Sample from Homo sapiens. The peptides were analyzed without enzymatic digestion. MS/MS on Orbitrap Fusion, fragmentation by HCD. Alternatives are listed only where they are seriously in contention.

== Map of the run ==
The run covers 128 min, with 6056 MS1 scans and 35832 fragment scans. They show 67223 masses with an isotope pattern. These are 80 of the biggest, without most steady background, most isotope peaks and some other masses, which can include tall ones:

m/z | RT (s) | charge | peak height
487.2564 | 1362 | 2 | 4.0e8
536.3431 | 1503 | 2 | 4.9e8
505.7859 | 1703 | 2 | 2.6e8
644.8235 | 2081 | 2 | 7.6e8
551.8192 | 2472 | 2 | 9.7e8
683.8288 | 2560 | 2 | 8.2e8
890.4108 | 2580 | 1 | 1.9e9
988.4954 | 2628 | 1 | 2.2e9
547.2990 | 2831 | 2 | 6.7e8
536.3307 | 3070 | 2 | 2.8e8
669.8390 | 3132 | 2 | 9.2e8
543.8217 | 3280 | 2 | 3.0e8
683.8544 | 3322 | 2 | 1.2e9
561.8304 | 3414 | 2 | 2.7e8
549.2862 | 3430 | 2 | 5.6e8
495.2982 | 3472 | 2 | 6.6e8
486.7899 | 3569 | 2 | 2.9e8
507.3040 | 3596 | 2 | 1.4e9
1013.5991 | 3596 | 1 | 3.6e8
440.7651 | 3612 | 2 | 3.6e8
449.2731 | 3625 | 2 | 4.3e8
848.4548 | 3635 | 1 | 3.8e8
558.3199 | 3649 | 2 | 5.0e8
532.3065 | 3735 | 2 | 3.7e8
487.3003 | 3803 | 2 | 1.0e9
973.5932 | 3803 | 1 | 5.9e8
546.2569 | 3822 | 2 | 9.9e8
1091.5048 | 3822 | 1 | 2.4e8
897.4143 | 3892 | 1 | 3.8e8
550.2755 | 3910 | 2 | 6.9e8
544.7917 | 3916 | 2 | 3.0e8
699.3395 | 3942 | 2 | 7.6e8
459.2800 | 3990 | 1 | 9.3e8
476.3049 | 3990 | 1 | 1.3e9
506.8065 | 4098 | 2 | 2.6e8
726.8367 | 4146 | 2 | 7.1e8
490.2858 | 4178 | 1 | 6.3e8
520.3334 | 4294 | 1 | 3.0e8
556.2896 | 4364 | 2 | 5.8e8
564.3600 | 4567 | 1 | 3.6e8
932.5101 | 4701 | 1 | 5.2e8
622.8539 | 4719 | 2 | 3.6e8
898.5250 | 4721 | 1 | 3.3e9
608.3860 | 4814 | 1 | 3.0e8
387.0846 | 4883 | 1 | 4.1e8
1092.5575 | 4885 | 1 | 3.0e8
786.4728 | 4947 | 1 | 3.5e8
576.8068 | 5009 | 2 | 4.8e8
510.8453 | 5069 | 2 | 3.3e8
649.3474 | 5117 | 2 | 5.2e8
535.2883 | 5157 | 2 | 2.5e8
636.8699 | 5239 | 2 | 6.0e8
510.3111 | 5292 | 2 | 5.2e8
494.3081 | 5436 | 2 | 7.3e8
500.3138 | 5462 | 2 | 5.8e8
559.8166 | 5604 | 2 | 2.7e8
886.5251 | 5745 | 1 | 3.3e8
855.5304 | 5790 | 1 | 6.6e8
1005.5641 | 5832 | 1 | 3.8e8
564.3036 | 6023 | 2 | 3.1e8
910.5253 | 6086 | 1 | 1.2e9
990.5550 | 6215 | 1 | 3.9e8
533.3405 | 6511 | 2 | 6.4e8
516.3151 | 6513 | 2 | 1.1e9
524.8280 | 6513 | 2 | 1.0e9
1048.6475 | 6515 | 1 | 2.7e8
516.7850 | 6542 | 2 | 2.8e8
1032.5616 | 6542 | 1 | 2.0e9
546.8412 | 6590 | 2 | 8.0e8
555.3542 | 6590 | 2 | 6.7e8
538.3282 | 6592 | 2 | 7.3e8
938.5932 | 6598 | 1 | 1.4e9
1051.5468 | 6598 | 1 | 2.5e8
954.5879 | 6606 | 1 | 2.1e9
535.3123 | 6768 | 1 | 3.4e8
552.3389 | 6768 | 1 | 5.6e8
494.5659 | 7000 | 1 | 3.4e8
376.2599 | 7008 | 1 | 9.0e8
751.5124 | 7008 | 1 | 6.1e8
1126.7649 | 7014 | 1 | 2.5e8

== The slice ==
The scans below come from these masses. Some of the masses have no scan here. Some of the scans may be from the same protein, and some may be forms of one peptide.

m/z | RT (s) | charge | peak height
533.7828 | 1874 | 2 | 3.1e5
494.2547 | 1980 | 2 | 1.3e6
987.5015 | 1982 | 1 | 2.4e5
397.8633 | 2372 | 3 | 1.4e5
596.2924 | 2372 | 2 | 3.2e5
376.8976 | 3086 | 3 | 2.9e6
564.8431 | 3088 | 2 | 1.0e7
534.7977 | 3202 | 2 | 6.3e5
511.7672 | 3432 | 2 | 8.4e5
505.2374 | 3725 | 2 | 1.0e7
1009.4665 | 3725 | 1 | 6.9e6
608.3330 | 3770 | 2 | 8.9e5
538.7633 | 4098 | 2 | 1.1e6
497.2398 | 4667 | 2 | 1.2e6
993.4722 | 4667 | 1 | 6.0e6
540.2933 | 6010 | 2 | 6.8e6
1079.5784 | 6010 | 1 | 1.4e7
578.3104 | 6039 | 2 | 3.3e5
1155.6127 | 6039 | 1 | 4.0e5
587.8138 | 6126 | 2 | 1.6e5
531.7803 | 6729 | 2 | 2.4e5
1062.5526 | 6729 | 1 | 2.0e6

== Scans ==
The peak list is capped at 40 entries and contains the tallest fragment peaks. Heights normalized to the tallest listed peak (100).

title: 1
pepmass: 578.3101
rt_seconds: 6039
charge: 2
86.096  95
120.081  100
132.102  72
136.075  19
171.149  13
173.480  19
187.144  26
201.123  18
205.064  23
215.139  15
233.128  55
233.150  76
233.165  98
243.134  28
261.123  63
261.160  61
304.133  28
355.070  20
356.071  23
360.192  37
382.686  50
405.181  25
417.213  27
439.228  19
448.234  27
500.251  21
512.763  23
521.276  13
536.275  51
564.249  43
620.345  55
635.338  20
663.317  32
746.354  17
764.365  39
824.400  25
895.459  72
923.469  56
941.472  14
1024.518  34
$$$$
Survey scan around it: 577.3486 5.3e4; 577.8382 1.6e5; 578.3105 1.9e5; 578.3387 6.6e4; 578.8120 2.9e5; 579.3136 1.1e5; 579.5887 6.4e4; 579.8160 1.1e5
Assignment: FLPYVGM(ox)VTI (prob. 99%)
From: Signal peptidase complex catalytic subunit SEC11C (SEC11C, Q9BY50)
Matched peaks: 120.08 imm. F, 233.17 a2+, 86.10 imm. L/I, 233.15 y2+, 895.46 y8+, 132.10 y1+, 261.12 int PY, 261.16 b2+, 923.47 b8+, 233.13 int PY-CO, 620.35 b5+, 536.28 y5+, 564.25 int PYVGM(ox), 360.19 int PYV, 1024.52 b9+, 663.32 int PYVGM(ox)V, 304.13 int VGM(ox), 417.21 int PYVG, 824.40 b7+, 405.18 int GM(ox)VT, 205.06 int GM(ox), 635.34 y6+, 136.08 imm. Y, 201.12 int VT, 215.14 y2-H2O+, 521.28 b4+

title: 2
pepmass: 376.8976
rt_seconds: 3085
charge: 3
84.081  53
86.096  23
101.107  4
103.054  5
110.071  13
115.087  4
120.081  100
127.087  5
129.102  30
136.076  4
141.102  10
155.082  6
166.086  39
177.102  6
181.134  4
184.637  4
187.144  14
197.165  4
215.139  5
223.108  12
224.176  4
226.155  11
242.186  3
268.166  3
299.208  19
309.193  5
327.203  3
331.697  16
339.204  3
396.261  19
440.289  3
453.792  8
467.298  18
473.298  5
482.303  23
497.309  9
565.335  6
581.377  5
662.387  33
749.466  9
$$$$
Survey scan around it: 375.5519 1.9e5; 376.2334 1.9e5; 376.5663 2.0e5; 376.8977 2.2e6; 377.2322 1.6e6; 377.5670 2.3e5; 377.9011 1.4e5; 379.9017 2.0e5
Assignment: KLGPAPKTLGF (prob. 99%)
From: Helicase-like transcription factor (HLTF, Q14527)
Matched peaks: 120.08 imm. F, 84.08 imm. K-NH3, 166.09 y1+, 662.39 y6+, 482.30 b10++, 86.10 imm. L/I, 299.21 b3+, 396.26 b4+, 467.30 b5+, 331.70 y6++, 187.14 int TL-CO, 223.11 y2+, 226.16 int PK, 141.10 b3-H2O++, 497.31 int PKTLG, 453.79 b9++, 155.08 int GP, 565.34 y5+, 309.19 int PKT-H2O, 473.30 b10-H2O++, 127.09 int GP-CO, 215.14 int TL, 224.18 b2-H2O+, 101.11 a1+, 339.20 int LGPA, 242.19 b2+, 440.29 int PKTL, 327.20 int PKT, 268.17 int LGP

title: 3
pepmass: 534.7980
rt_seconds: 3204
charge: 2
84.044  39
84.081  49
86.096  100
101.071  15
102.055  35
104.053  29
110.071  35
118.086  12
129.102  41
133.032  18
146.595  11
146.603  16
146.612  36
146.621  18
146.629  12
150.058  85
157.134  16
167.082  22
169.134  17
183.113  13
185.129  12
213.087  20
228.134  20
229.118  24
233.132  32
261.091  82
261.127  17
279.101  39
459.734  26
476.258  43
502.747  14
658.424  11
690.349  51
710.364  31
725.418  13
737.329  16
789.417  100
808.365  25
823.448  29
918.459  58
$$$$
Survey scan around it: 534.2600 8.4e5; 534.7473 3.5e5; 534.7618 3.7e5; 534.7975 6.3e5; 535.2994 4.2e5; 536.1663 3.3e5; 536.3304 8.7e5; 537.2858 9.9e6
Assignment: KAHLMEIQV (prob. 90%)
From: Large ribosomal subunit protein uL3 (RPL3, P39023)
Matched peaks: 86.10 imm. L/I, 84.08 imm. K-NH3, 476.26 b8++, 84.04 imm. E-H2O, 102.06 imm. E, 110.07 imm. H, 710.36 b6+, 104.05 imm. M, 823.45 b7+, 229.12 y2-NH3+, 228.13 y2-H2O+, 101.07 imm. Q, 183.11 b2-NH3+, 118.09 y1+

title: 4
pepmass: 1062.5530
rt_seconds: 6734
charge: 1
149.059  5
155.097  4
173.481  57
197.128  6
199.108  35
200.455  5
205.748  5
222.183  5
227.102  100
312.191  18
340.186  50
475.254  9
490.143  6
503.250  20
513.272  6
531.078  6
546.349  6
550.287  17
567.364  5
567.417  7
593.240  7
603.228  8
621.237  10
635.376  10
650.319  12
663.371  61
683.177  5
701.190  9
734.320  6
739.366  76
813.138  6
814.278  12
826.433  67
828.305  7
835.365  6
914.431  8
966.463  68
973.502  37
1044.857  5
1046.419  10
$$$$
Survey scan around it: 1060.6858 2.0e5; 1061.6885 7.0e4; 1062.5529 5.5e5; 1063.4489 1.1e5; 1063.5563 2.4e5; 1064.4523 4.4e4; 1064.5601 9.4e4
Assignment: (pyro)-QLVPEIYFA (prob. 99%)
From: E3 ubiquitin-protein ligase UBR1 (UBR1, Q8IWV7)
Matched peaks: 739.37 y6+, 826.43 b7+, 663.37 b6+, 340.19 int PEI, 973.50 b8+, 503.25 int PEIY, 550.29 b5+, 650.32 int PEIYF, 635.38 a6+, 513.27 y4+, 197.13 a2+

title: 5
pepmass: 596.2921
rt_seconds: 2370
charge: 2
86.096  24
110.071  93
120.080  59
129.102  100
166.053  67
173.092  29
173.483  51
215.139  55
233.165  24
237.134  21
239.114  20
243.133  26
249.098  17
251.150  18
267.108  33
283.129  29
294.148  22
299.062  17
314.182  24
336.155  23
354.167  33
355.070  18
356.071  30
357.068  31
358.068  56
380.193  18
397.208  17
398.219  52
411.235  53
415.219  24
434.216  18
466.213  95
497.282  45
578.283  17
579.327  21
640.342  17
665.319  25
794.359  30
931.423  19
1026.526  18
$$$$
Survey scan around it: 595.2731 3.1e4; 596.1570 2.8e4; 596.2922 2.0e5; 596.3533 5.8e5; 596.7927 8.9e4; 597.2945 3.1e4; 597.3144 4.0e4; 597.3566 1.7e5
Assignment: FLHELEEKM(ox) (prob. 99%)
From: Nuclear pore complex protein Nup155 (NUP155, O75694)
Matched peaks: 466.21 y7++, 110.07 imm. H, 166.05 y1+, 120.08 imm. F, 398.22 b3+, 794.36 y6+, 665.32 y5+, 233.17 a2+, 86.10 imm. L/I, 294.15 y2+, 931.42 y7+, 1026.53 b8+, 434.22 y7-CH4SO++, 380.19 int LHE, 640.34 b5+

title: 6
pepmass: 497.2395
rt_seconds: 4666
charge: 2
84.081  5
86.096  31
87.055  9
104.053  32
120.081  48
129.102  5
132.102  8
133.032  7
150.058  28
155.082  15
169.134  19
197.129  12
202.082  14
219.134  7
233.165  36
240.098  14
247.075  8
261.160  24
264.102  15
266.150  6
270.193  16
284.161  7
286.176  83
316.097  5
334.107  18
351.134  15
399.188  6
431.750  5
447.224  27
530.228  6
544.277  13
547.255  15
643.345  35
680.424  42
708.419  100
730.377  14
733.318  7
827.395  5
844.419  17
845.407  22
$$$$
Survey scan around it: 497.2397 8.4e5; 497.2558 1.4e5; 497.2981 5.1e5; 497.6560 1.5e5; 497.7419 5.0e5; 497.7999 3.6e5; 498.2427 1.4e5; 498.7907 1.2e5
Assignment: FLADPVSNM (prob. 99%)
From: Protein YIF1B (YIF1B, Q5BJH7)
Matched peaks: 120.08 imm. F, 233.17 a2+, 643.35 b6+, 104.05 imm. M, 86.10 imm. L/I, 150.06 y1+, 447.22 b4+, 261.16 b2+, 169.13 int PV-CO, 334.11 y3-NH3+, 844.42 b8+, 351.13 y3+, 547.26 y5+, 264.10 y2+, 730.38 b7+, 202.08 int SN, 544.28 b5+, 197.13 int PV, 87.06 imm. N, 247.08 y2-NH3+, 284.16 int PVS, 733.32 y7+, 266.15 int PVS-H2O, 399.19 int DPVS, 530.23 y5-NH3+, 827.40 b8-NH3+

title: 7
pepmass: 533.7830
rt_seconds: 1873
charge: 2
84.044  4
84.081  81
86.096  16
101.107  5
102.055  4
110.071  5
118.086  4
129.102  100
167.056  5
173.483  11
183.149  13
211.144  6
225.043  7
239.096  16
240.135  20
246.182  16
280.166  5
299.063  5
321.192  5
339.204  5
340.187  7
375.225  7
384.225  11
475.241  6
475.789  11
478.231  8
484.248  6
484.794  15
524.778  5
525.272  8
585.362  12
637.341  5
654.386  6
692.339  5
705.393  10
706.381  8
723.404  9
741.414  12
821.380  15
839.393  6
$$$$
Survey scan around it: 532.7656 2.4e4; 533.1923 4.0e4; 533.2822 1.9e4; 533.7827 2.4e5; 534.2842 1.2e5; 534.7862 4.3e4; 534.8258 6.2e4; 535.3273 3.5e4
Assignment: unassigned

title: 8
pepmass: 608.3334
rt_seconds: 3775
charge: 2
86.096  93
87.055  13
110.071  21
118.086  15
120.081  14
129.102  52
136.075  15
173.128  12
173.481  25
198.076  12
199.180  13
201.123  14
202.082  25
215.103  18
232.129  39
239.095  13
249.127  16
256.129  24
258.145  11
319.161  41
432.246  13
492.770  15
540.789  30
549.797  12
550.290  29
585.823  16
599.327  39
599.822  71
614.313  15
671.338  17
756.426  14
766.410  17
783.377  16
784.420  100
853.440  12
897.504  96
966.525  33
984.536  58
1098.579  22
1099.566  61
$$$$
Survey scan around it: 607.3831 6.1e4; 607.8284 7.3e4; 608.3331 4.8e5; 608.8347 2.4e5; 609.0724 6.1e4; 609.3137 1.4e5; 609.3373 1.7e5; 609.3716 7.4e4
Assignment: KLQEDGLLSNV (prob. 99%)
From: ATP-dependent RNA helicase DHX29 (DHX29, Q7Z478)
Matched peaks: 784.42 b7+, 897.50 b8+, 86.10 imm. L/I, 599.82 prec-NH3++, 984.54 b9+, 319.16 y3+, 232.13 y2+, 599.33 prec-H2O++, 966.53 b9-H2O+, 540.79 b10-H2O++, 202.08 int SN, 1098.58 b10+, 215.10 y2-NH3+, 671.34 b6+, 766.41 b7-H2O+, 118.09 y1+, 614.31 b5+, 492.77 b9++, 756.43 a7+, 201.12 int LS, 87.06 imm. N, 432.25 y4+, 173.13 int LS-CO, 549.80 b10++

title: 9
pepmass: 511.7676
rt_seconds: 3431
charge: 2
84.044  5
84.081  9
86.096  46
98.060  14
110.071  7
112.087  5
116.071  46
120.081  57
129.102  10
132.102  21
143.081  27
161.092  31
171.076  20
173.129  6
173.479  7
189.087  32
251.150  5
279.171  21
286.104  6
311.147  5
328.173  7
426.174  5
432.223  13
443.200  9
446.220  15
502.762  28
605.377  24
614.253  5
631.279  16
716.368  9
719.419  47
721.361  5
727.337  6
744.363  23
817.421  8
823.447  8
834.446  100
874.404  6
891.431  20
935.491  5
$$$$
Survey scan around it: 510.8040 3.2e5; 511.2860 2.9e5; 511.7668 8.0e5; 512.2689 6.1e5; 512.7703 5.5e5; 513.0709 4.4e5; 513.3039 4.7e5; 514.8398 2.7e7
Assignment: STDNGRIFL (prob. 99%)
From: Nuclear pore complex protein Nup155 (NUP155, O75694)
Matched peaks: 834.45 y7+, 120.08 imm. F, 719.42 y6+, 86.10 imm. L/I, 189.09 b2+, 161.09 a2+, 502.76 prec-H2O++, 605.38 y5+, 744.36 b7+, 279.17 y2+, 132.10 y1+, 171.08 b2-H2O+, 891.43 b8+, 631.28 b6+, 446.22 b8++, 716.37 a7+, 443.20 int DNGR, 817.42 y7-NH3+, 328.17 int NGR, 286.10 b3-H2O+, 727.34 b7-NH3+, 874.40 b8-NH3+, 614.25 b6-NH3+, 112.09 imm. R-NH3, 935.49 y8+

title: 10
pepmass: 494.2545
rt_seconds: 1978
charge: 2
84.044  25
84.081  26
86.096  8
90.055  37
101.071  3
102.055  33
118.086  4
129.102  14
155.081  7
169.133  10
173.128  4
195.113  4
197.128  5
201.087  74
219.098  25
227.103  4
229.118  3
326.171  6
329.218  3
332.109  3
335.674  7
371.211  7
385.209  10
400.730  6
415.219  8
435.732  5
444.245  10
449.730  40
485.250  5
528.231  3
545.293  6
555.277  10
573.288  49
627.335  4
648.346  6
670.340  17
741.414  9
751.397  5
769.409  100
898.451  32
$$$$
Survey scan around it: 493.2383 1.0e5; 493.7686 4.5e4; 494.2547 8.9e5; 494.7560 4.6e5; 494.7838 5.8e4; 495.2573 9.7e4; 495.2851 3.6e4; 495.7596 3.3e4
Assignment: KLSDEPVEA (prob. 95%)
From: Ribonuclease H2 subunit B (RNASEH2B, Q5TBB1)
Matched peaks: 769.41 b7+, 201.09 y2-H2O+, 573.29 b5+, 449.73 b8++, 90.06 y1+, 102.06 imm. E, 898.45 b8+, 84.08 imm. K-NH3, 219.10 y2+, 84.04 imm. E-H2O, 670.34 b6+, 385.21 b7++, 169.13 int PV-CO, 444.25 b4+, 555.28 b5-H2O+, 741.41 a7+, 86.10 imm. L/I, 415.22 y4+, 335.67 b6++, 545.29 a5+, 326.17 int EPV, 485.25 prec-H2O++, 197.13 int PV, 751.40 b7-H2O+, 227.10 int EP, 332.11 int SDE, 229.12 int VE, 329.22 b3+

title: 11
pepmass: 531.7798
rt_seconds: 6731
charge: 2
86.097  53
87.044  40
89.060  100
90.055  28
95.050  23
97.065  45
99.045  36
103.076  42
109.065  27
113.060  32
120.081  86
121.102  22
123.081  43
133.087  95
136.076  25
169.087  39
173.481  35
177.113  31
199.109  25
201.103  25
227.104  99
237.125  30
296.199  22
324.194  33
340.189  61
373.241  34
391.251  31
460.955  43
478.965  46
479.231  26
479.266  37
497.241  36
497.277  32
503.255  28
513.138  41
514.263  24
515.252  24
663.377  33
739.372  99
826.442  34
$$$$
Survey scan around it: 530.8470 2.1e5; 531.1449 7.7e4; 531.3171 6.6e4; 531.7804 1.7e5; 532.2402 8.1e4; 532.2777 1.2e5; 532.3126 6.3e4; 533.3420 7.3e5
Same neutral mass as scan 4, in a different charge state and at about the same time. Recurring here: that scan's b6+, b7+ and y6+.
Assignment: (pyro)-QLVPEIYFA (prob. 95%)
From: E3 ubiquitin-protein ligase UBR1 (UBR1, Q8IWV7)
Matched peaks: 739.37 y6+, 120.08 imm. F, 340.19 int PEI, 86.10 imm. L/I, 826.44 b7+, 663.38 b6+, 324.19 b3+, 237.13 y2+, 503.26 int PEIY, 90.06 y1+, 136.08 imm. Y, 296.20 a3+

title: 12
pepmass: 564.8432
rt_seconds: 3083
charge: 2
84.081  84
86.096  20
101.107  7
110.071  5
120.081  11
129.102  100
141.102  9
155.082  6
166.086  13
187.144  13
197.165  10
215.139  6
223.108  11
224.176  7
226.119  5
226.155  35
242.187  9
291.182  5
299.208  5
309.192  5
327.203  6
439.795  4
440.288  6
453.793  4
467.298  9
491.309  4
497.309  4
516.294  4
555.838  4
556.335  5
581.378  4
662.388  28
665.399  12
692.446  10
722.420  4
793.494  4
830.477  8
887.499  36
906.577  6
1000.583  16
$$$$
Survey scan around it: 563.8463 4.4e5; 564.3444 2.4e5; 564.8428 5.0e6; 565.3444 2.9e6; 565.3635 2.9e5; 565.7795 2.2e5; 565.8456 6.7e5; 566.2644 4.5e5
Same neutral mass as scan 2, at another charge and at about the same time. Recurring here: that scan's b2+, b3+, b5+, b9++, y1+, y2+ and y6+.
Assignment: KLGPAPKTLGF (prob. 99%)
From: Helicase-like transcription factor (HLTF, Q14527)
Matched peaks: 84.08 imm. K-NH3, 887.50 y9+, 662.39 y6+, 86.10 imm. L/I, 1000.58 y10+, 166.09 y1+, 120.08 imm. F, 223.11 y2+, 692.45 b7+, 467.30 b5+, 242.19 b2+, 830.48 y8+, 101.11 a1+, 224.18 b2-H2O+, 906.58 b9+, 327.20 int PKT, 440.29 int PKTL, 299.21 b3+, 309.19 int PKT-H2O, 556.34 prec-NH3++, 226.12 int GPA, 453.79 b9++, 555.84 prec-H2O++, 497.31 int PKTLG, 793.49 b8+

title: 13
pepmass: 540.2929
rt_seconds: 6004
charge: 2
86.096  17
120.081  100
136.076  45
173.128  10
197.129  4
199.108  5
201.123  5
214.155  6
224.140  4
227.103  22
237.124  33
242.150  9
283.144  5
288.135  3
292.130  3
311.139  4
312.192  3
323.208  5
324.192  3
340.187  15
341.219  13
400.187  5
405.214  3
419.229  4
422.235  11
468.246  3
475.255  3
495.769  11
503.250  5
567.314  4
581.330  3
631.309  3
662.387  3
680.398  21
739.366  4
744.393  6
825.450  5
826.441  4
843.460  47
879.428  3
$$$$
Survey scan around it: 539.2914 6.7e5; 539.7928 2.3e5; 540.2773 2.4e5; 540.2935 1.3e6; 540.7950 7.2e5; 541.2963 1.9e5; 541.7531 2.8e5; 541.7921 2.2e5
Relative to scan 4, this peptide measures about 17.03 Da heavier. Shared peaks include scan 4's y6+. Moved by the same mass: scan 4's b5+ to 567.31, b6+ to 680.40, b7+ to 843.46.
Assignment: QLVPEIYFA (prob. 99%)
From: E3 ubiquitin-protein ligase UBR1 (UBR1, Q8IWV7)
Matched peaks: 120.08 imm. F, 843.46 b7+, 136.08 imm. Y, 237.12 y2+, 227.10 int PE, 680.40 b6+, 86.10 imm. L/I, 340.19 int PEI, 341.22 b3+, 242.15 b2+, 214.16 a2+, 503.25 int PEIY, 400.19 y3+, 825.45 b7-H2O+, 283.14 int YF-CO, 199.11 int PE-CO, 323.21 b3-H2O+, 739.37 y6+, 311.14 int YF, 826.44 b7-NH3+, 567.31 b5+, 197.13 int VP, 224.14 b2-H2O+, 662.39 b6-H2O+, 324.19 b3-NH3+

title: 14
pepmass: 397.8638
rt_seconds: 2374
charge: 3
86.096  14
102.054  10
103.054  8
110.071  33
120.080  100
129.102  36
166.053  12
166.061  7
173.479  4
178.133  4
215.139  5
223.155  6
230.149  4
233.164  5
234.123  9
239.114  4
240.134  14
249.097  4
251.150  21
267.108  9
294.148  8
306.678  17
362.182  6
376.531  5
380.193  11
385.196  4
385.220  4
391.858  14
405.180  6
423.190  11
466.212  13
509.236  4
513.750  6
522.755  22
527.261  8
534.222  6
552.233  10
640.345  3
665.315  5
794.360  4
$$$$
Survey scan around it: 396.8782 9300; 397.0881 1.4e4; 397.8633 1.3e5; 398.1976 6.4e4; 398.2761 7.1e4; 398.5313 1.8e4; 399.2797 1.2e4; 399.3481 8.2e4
Same neutral mass as scan 5, in a different charge state and at about the same time. Shared peaks include scan 5's b5+, y1+, y2+, y5+, y6+ and y7++.
Assignment: FLHELEEKM(ox) (prob. 99%)
From: Nuclear pore complex protein Nup155 (NUP155, O75694)
Matched peaks: 120.08 imm. F, 110.07 imm. H, 522.76 y8++, 251.15 int LH, 391.86 prec-H2O+++, 86.10 imm. L/I, 466.21 y7++, 166.05 y1+, 380.19 int LHE, 423.19 y3+, 552.23 y4+, 102.05 imm. E, 267.11 int HE, 294.15 y2+, 527.26 b4+, 405.18 y3-H2O+, 534.22 y4-H2O+, 362.18 int LHE-H2O, 513.75 y8-H2O++, 223.16 int LH-CO, 376.53 prec-CH4SO+++, 665.32 y5+, 233.16 a2+, 249.10 int HE-H2O, 239.11 int HE-CO, 385.20 b6++, 509.24 int HELE, 794.36 y6+, 230.15 y2-CH4SO+, 640.35 b5+

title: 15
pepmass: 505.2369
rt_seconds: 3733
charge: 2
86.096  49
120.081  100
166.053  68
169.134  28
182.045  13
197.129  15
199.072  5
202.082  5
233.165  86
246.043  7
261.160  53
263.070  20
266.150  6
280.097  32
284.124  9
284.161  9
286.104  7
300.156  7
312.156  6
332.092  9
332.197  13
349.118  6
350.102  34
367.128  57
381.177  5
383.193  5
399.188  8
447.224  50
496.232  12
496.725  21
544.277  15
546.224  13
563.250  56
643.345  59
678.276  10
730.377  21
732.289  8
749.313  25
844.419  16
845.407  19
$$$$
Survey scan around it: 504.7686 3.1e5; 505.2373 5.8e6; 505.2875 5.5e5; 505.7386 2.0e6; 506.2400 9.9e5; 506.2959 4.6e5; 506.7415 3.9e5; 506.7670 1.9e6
Compared with scan 6, the neutral mass is about 15.99 Da heavier. The peaks in common include that scan's b2+, b4+, b5+, b6+, b7+ and b8+. Moved by the same mass: that scan's y1+ to 166.05, y2+ to 280.10, y3+ to 367.13, y5+ to 563.25, y7+ to 749.31.
Assignment: FLADPVSNM(ox) (prob. 99%)
From: Protein YIF1B (YIF1B, Q5BJH7)
Matched peaks: 120.08 imm. F, 233.17 a2+, 166.05 y1+, 643.35 b6+, 367.13 y3+, 563.25 y5+, 261.16 b2+, 447.22 b4+, 86.10 imm. L/I, 350.10 y3-NH3+, 280.10 y2+, 169.13 int PV-CO, 749.31 y7+, 730.38 b7+, 496.73 prec-NH3++, 263.07 y2-NH3+, 844.42 b8+, 197.13 int PV, 544.28 b5+, 332.20 b3+, 546.22 y5-NH3+, 496.23 prec-H2O++, 678.28 y6+, 284.16 int PVS, 284.12 int ADP, 732.29 y7-NH3+, 399.19 int DPVS, 300.16 int LAD, 349.12 y3-H2O+, 312.16 int DPV, 266.15 int PVS-H2O, 383.19 int ADPV, 202.08 int SN

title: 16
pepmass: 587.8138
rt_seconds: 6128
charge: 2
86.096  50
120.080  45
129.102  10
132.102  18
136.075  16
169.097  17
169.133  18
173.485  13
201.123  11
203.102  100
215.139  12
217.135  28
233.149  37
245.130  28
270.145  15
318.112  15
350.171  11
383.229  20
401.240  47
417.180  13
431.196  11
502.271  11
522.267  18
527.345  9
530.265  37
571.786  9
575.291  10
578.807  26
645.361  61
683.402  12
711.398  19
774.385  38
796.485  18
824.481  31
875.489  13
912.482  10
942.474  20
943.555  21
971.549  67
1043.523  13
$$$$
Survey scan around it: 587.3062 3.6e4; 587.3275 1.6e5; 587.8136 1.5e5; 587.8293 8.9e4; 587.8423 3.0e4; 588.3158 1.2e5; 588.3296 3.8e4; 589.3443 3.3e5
Assignment: IMADVPFPATL (prob. 99%)
From: Thrombospondin-type laminin G domain and EAR repeat-containing protein (TSPEAR, Q8WU66)
Matched peaks: 645.36 y6+, 86.10 imm. L/I, 401.24 y4+, 120.08 imm. F, 774.39 b7+, 530.27 b5+, 233.15 y2+, 217.14 a2+, 245.13 b2+, 578.81 prec-H2O++, 942.47 b9+, 383.23 y4-H2O+, 132.10 y1+, 169.10 int PA, 270.15 int PAT, 318.11 int MAD, 1043.52 b10+, 417.18 int MADV, 215.14 y2-H2O+, 431.20 b4+, 502.27 a5+, 912.48 y9-H2O+

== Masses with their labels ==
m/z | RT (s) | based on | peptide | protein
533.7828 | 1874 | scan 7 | no label | -
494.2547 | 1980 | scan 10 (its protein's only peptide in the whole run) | KLSDEPVEA | RNASEH2B (rests on one peptide)
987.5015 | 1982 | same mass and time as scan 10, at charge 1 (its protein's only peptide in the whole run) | KLSDEPVEA | RNASEH2B (rests on one peptide)
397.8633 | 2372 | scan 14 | FLHELEEKM(ox) | NUP155
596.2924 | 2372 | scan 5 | FLHELEEKM(ox) | NUP155
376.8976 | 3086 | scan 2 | KLGPAPKTLGF | HLTF
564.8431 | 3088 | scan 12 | KLGPAPKTLGF | HLTF
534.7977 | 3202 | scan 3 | KAHLMEIQV | RPL3
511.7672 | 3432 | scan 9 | STDNGRIFL | NUP155
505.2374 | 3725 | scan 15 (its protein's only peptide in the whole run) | FLADPVSNM(ox) | YIF1B (rests on one peptide)
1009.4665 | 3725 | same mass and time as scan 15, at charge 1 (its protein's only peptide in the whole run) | FLADPVSNM(ox) | YIF1B (rests on one peptide)
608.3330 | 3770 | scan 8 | KLQEDGLLSNV | DHX29
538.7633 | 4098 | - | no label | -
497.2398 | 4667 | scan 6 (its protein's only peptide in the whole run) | FLADPVSNM | YIF1B (rests on one peptide)
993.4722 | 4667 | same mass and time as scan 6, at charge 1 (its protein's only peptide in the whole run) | FLADPVSNM | YIF1B (rests on one peptide)
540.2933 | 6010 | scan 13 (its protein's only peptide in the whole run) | QLVPEIYFA | UBR1 (rests on one peptide)
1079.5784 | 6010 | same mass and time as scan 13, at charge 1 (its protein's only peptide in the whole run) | QLVPEIYFA | UBR1 (rests on one peptide)
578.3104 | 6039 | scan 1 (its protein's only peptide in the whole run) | FLPYVGM(ox)VTI | SEC11C (rests on one peptide)
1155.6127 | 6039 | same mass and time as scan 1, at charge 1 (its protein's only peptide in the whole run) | FLPYVGM(ox)VTI | SEC11C (rests on one peptide)
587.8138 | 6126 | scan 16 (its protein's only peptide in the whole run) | IMADVPFPATL | TSPEAR (rests on one peptide)
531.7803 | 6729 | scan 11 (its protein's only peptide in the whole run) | (pyro)-QLVPEIYFA | UBR1 (rests on one peptide)
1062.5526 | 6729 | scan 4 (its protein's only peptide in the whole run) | (pyro)-QLVPEIYFA | UBR1 (rests on one peptide)

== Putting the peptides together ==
- Scans 5, 9 and 14: 2 peptides of Nuclear pore complex protein Nup155 (NUP155, O75694). These scans cover residues 220-228 and 1140-1148 of its 1391 residues.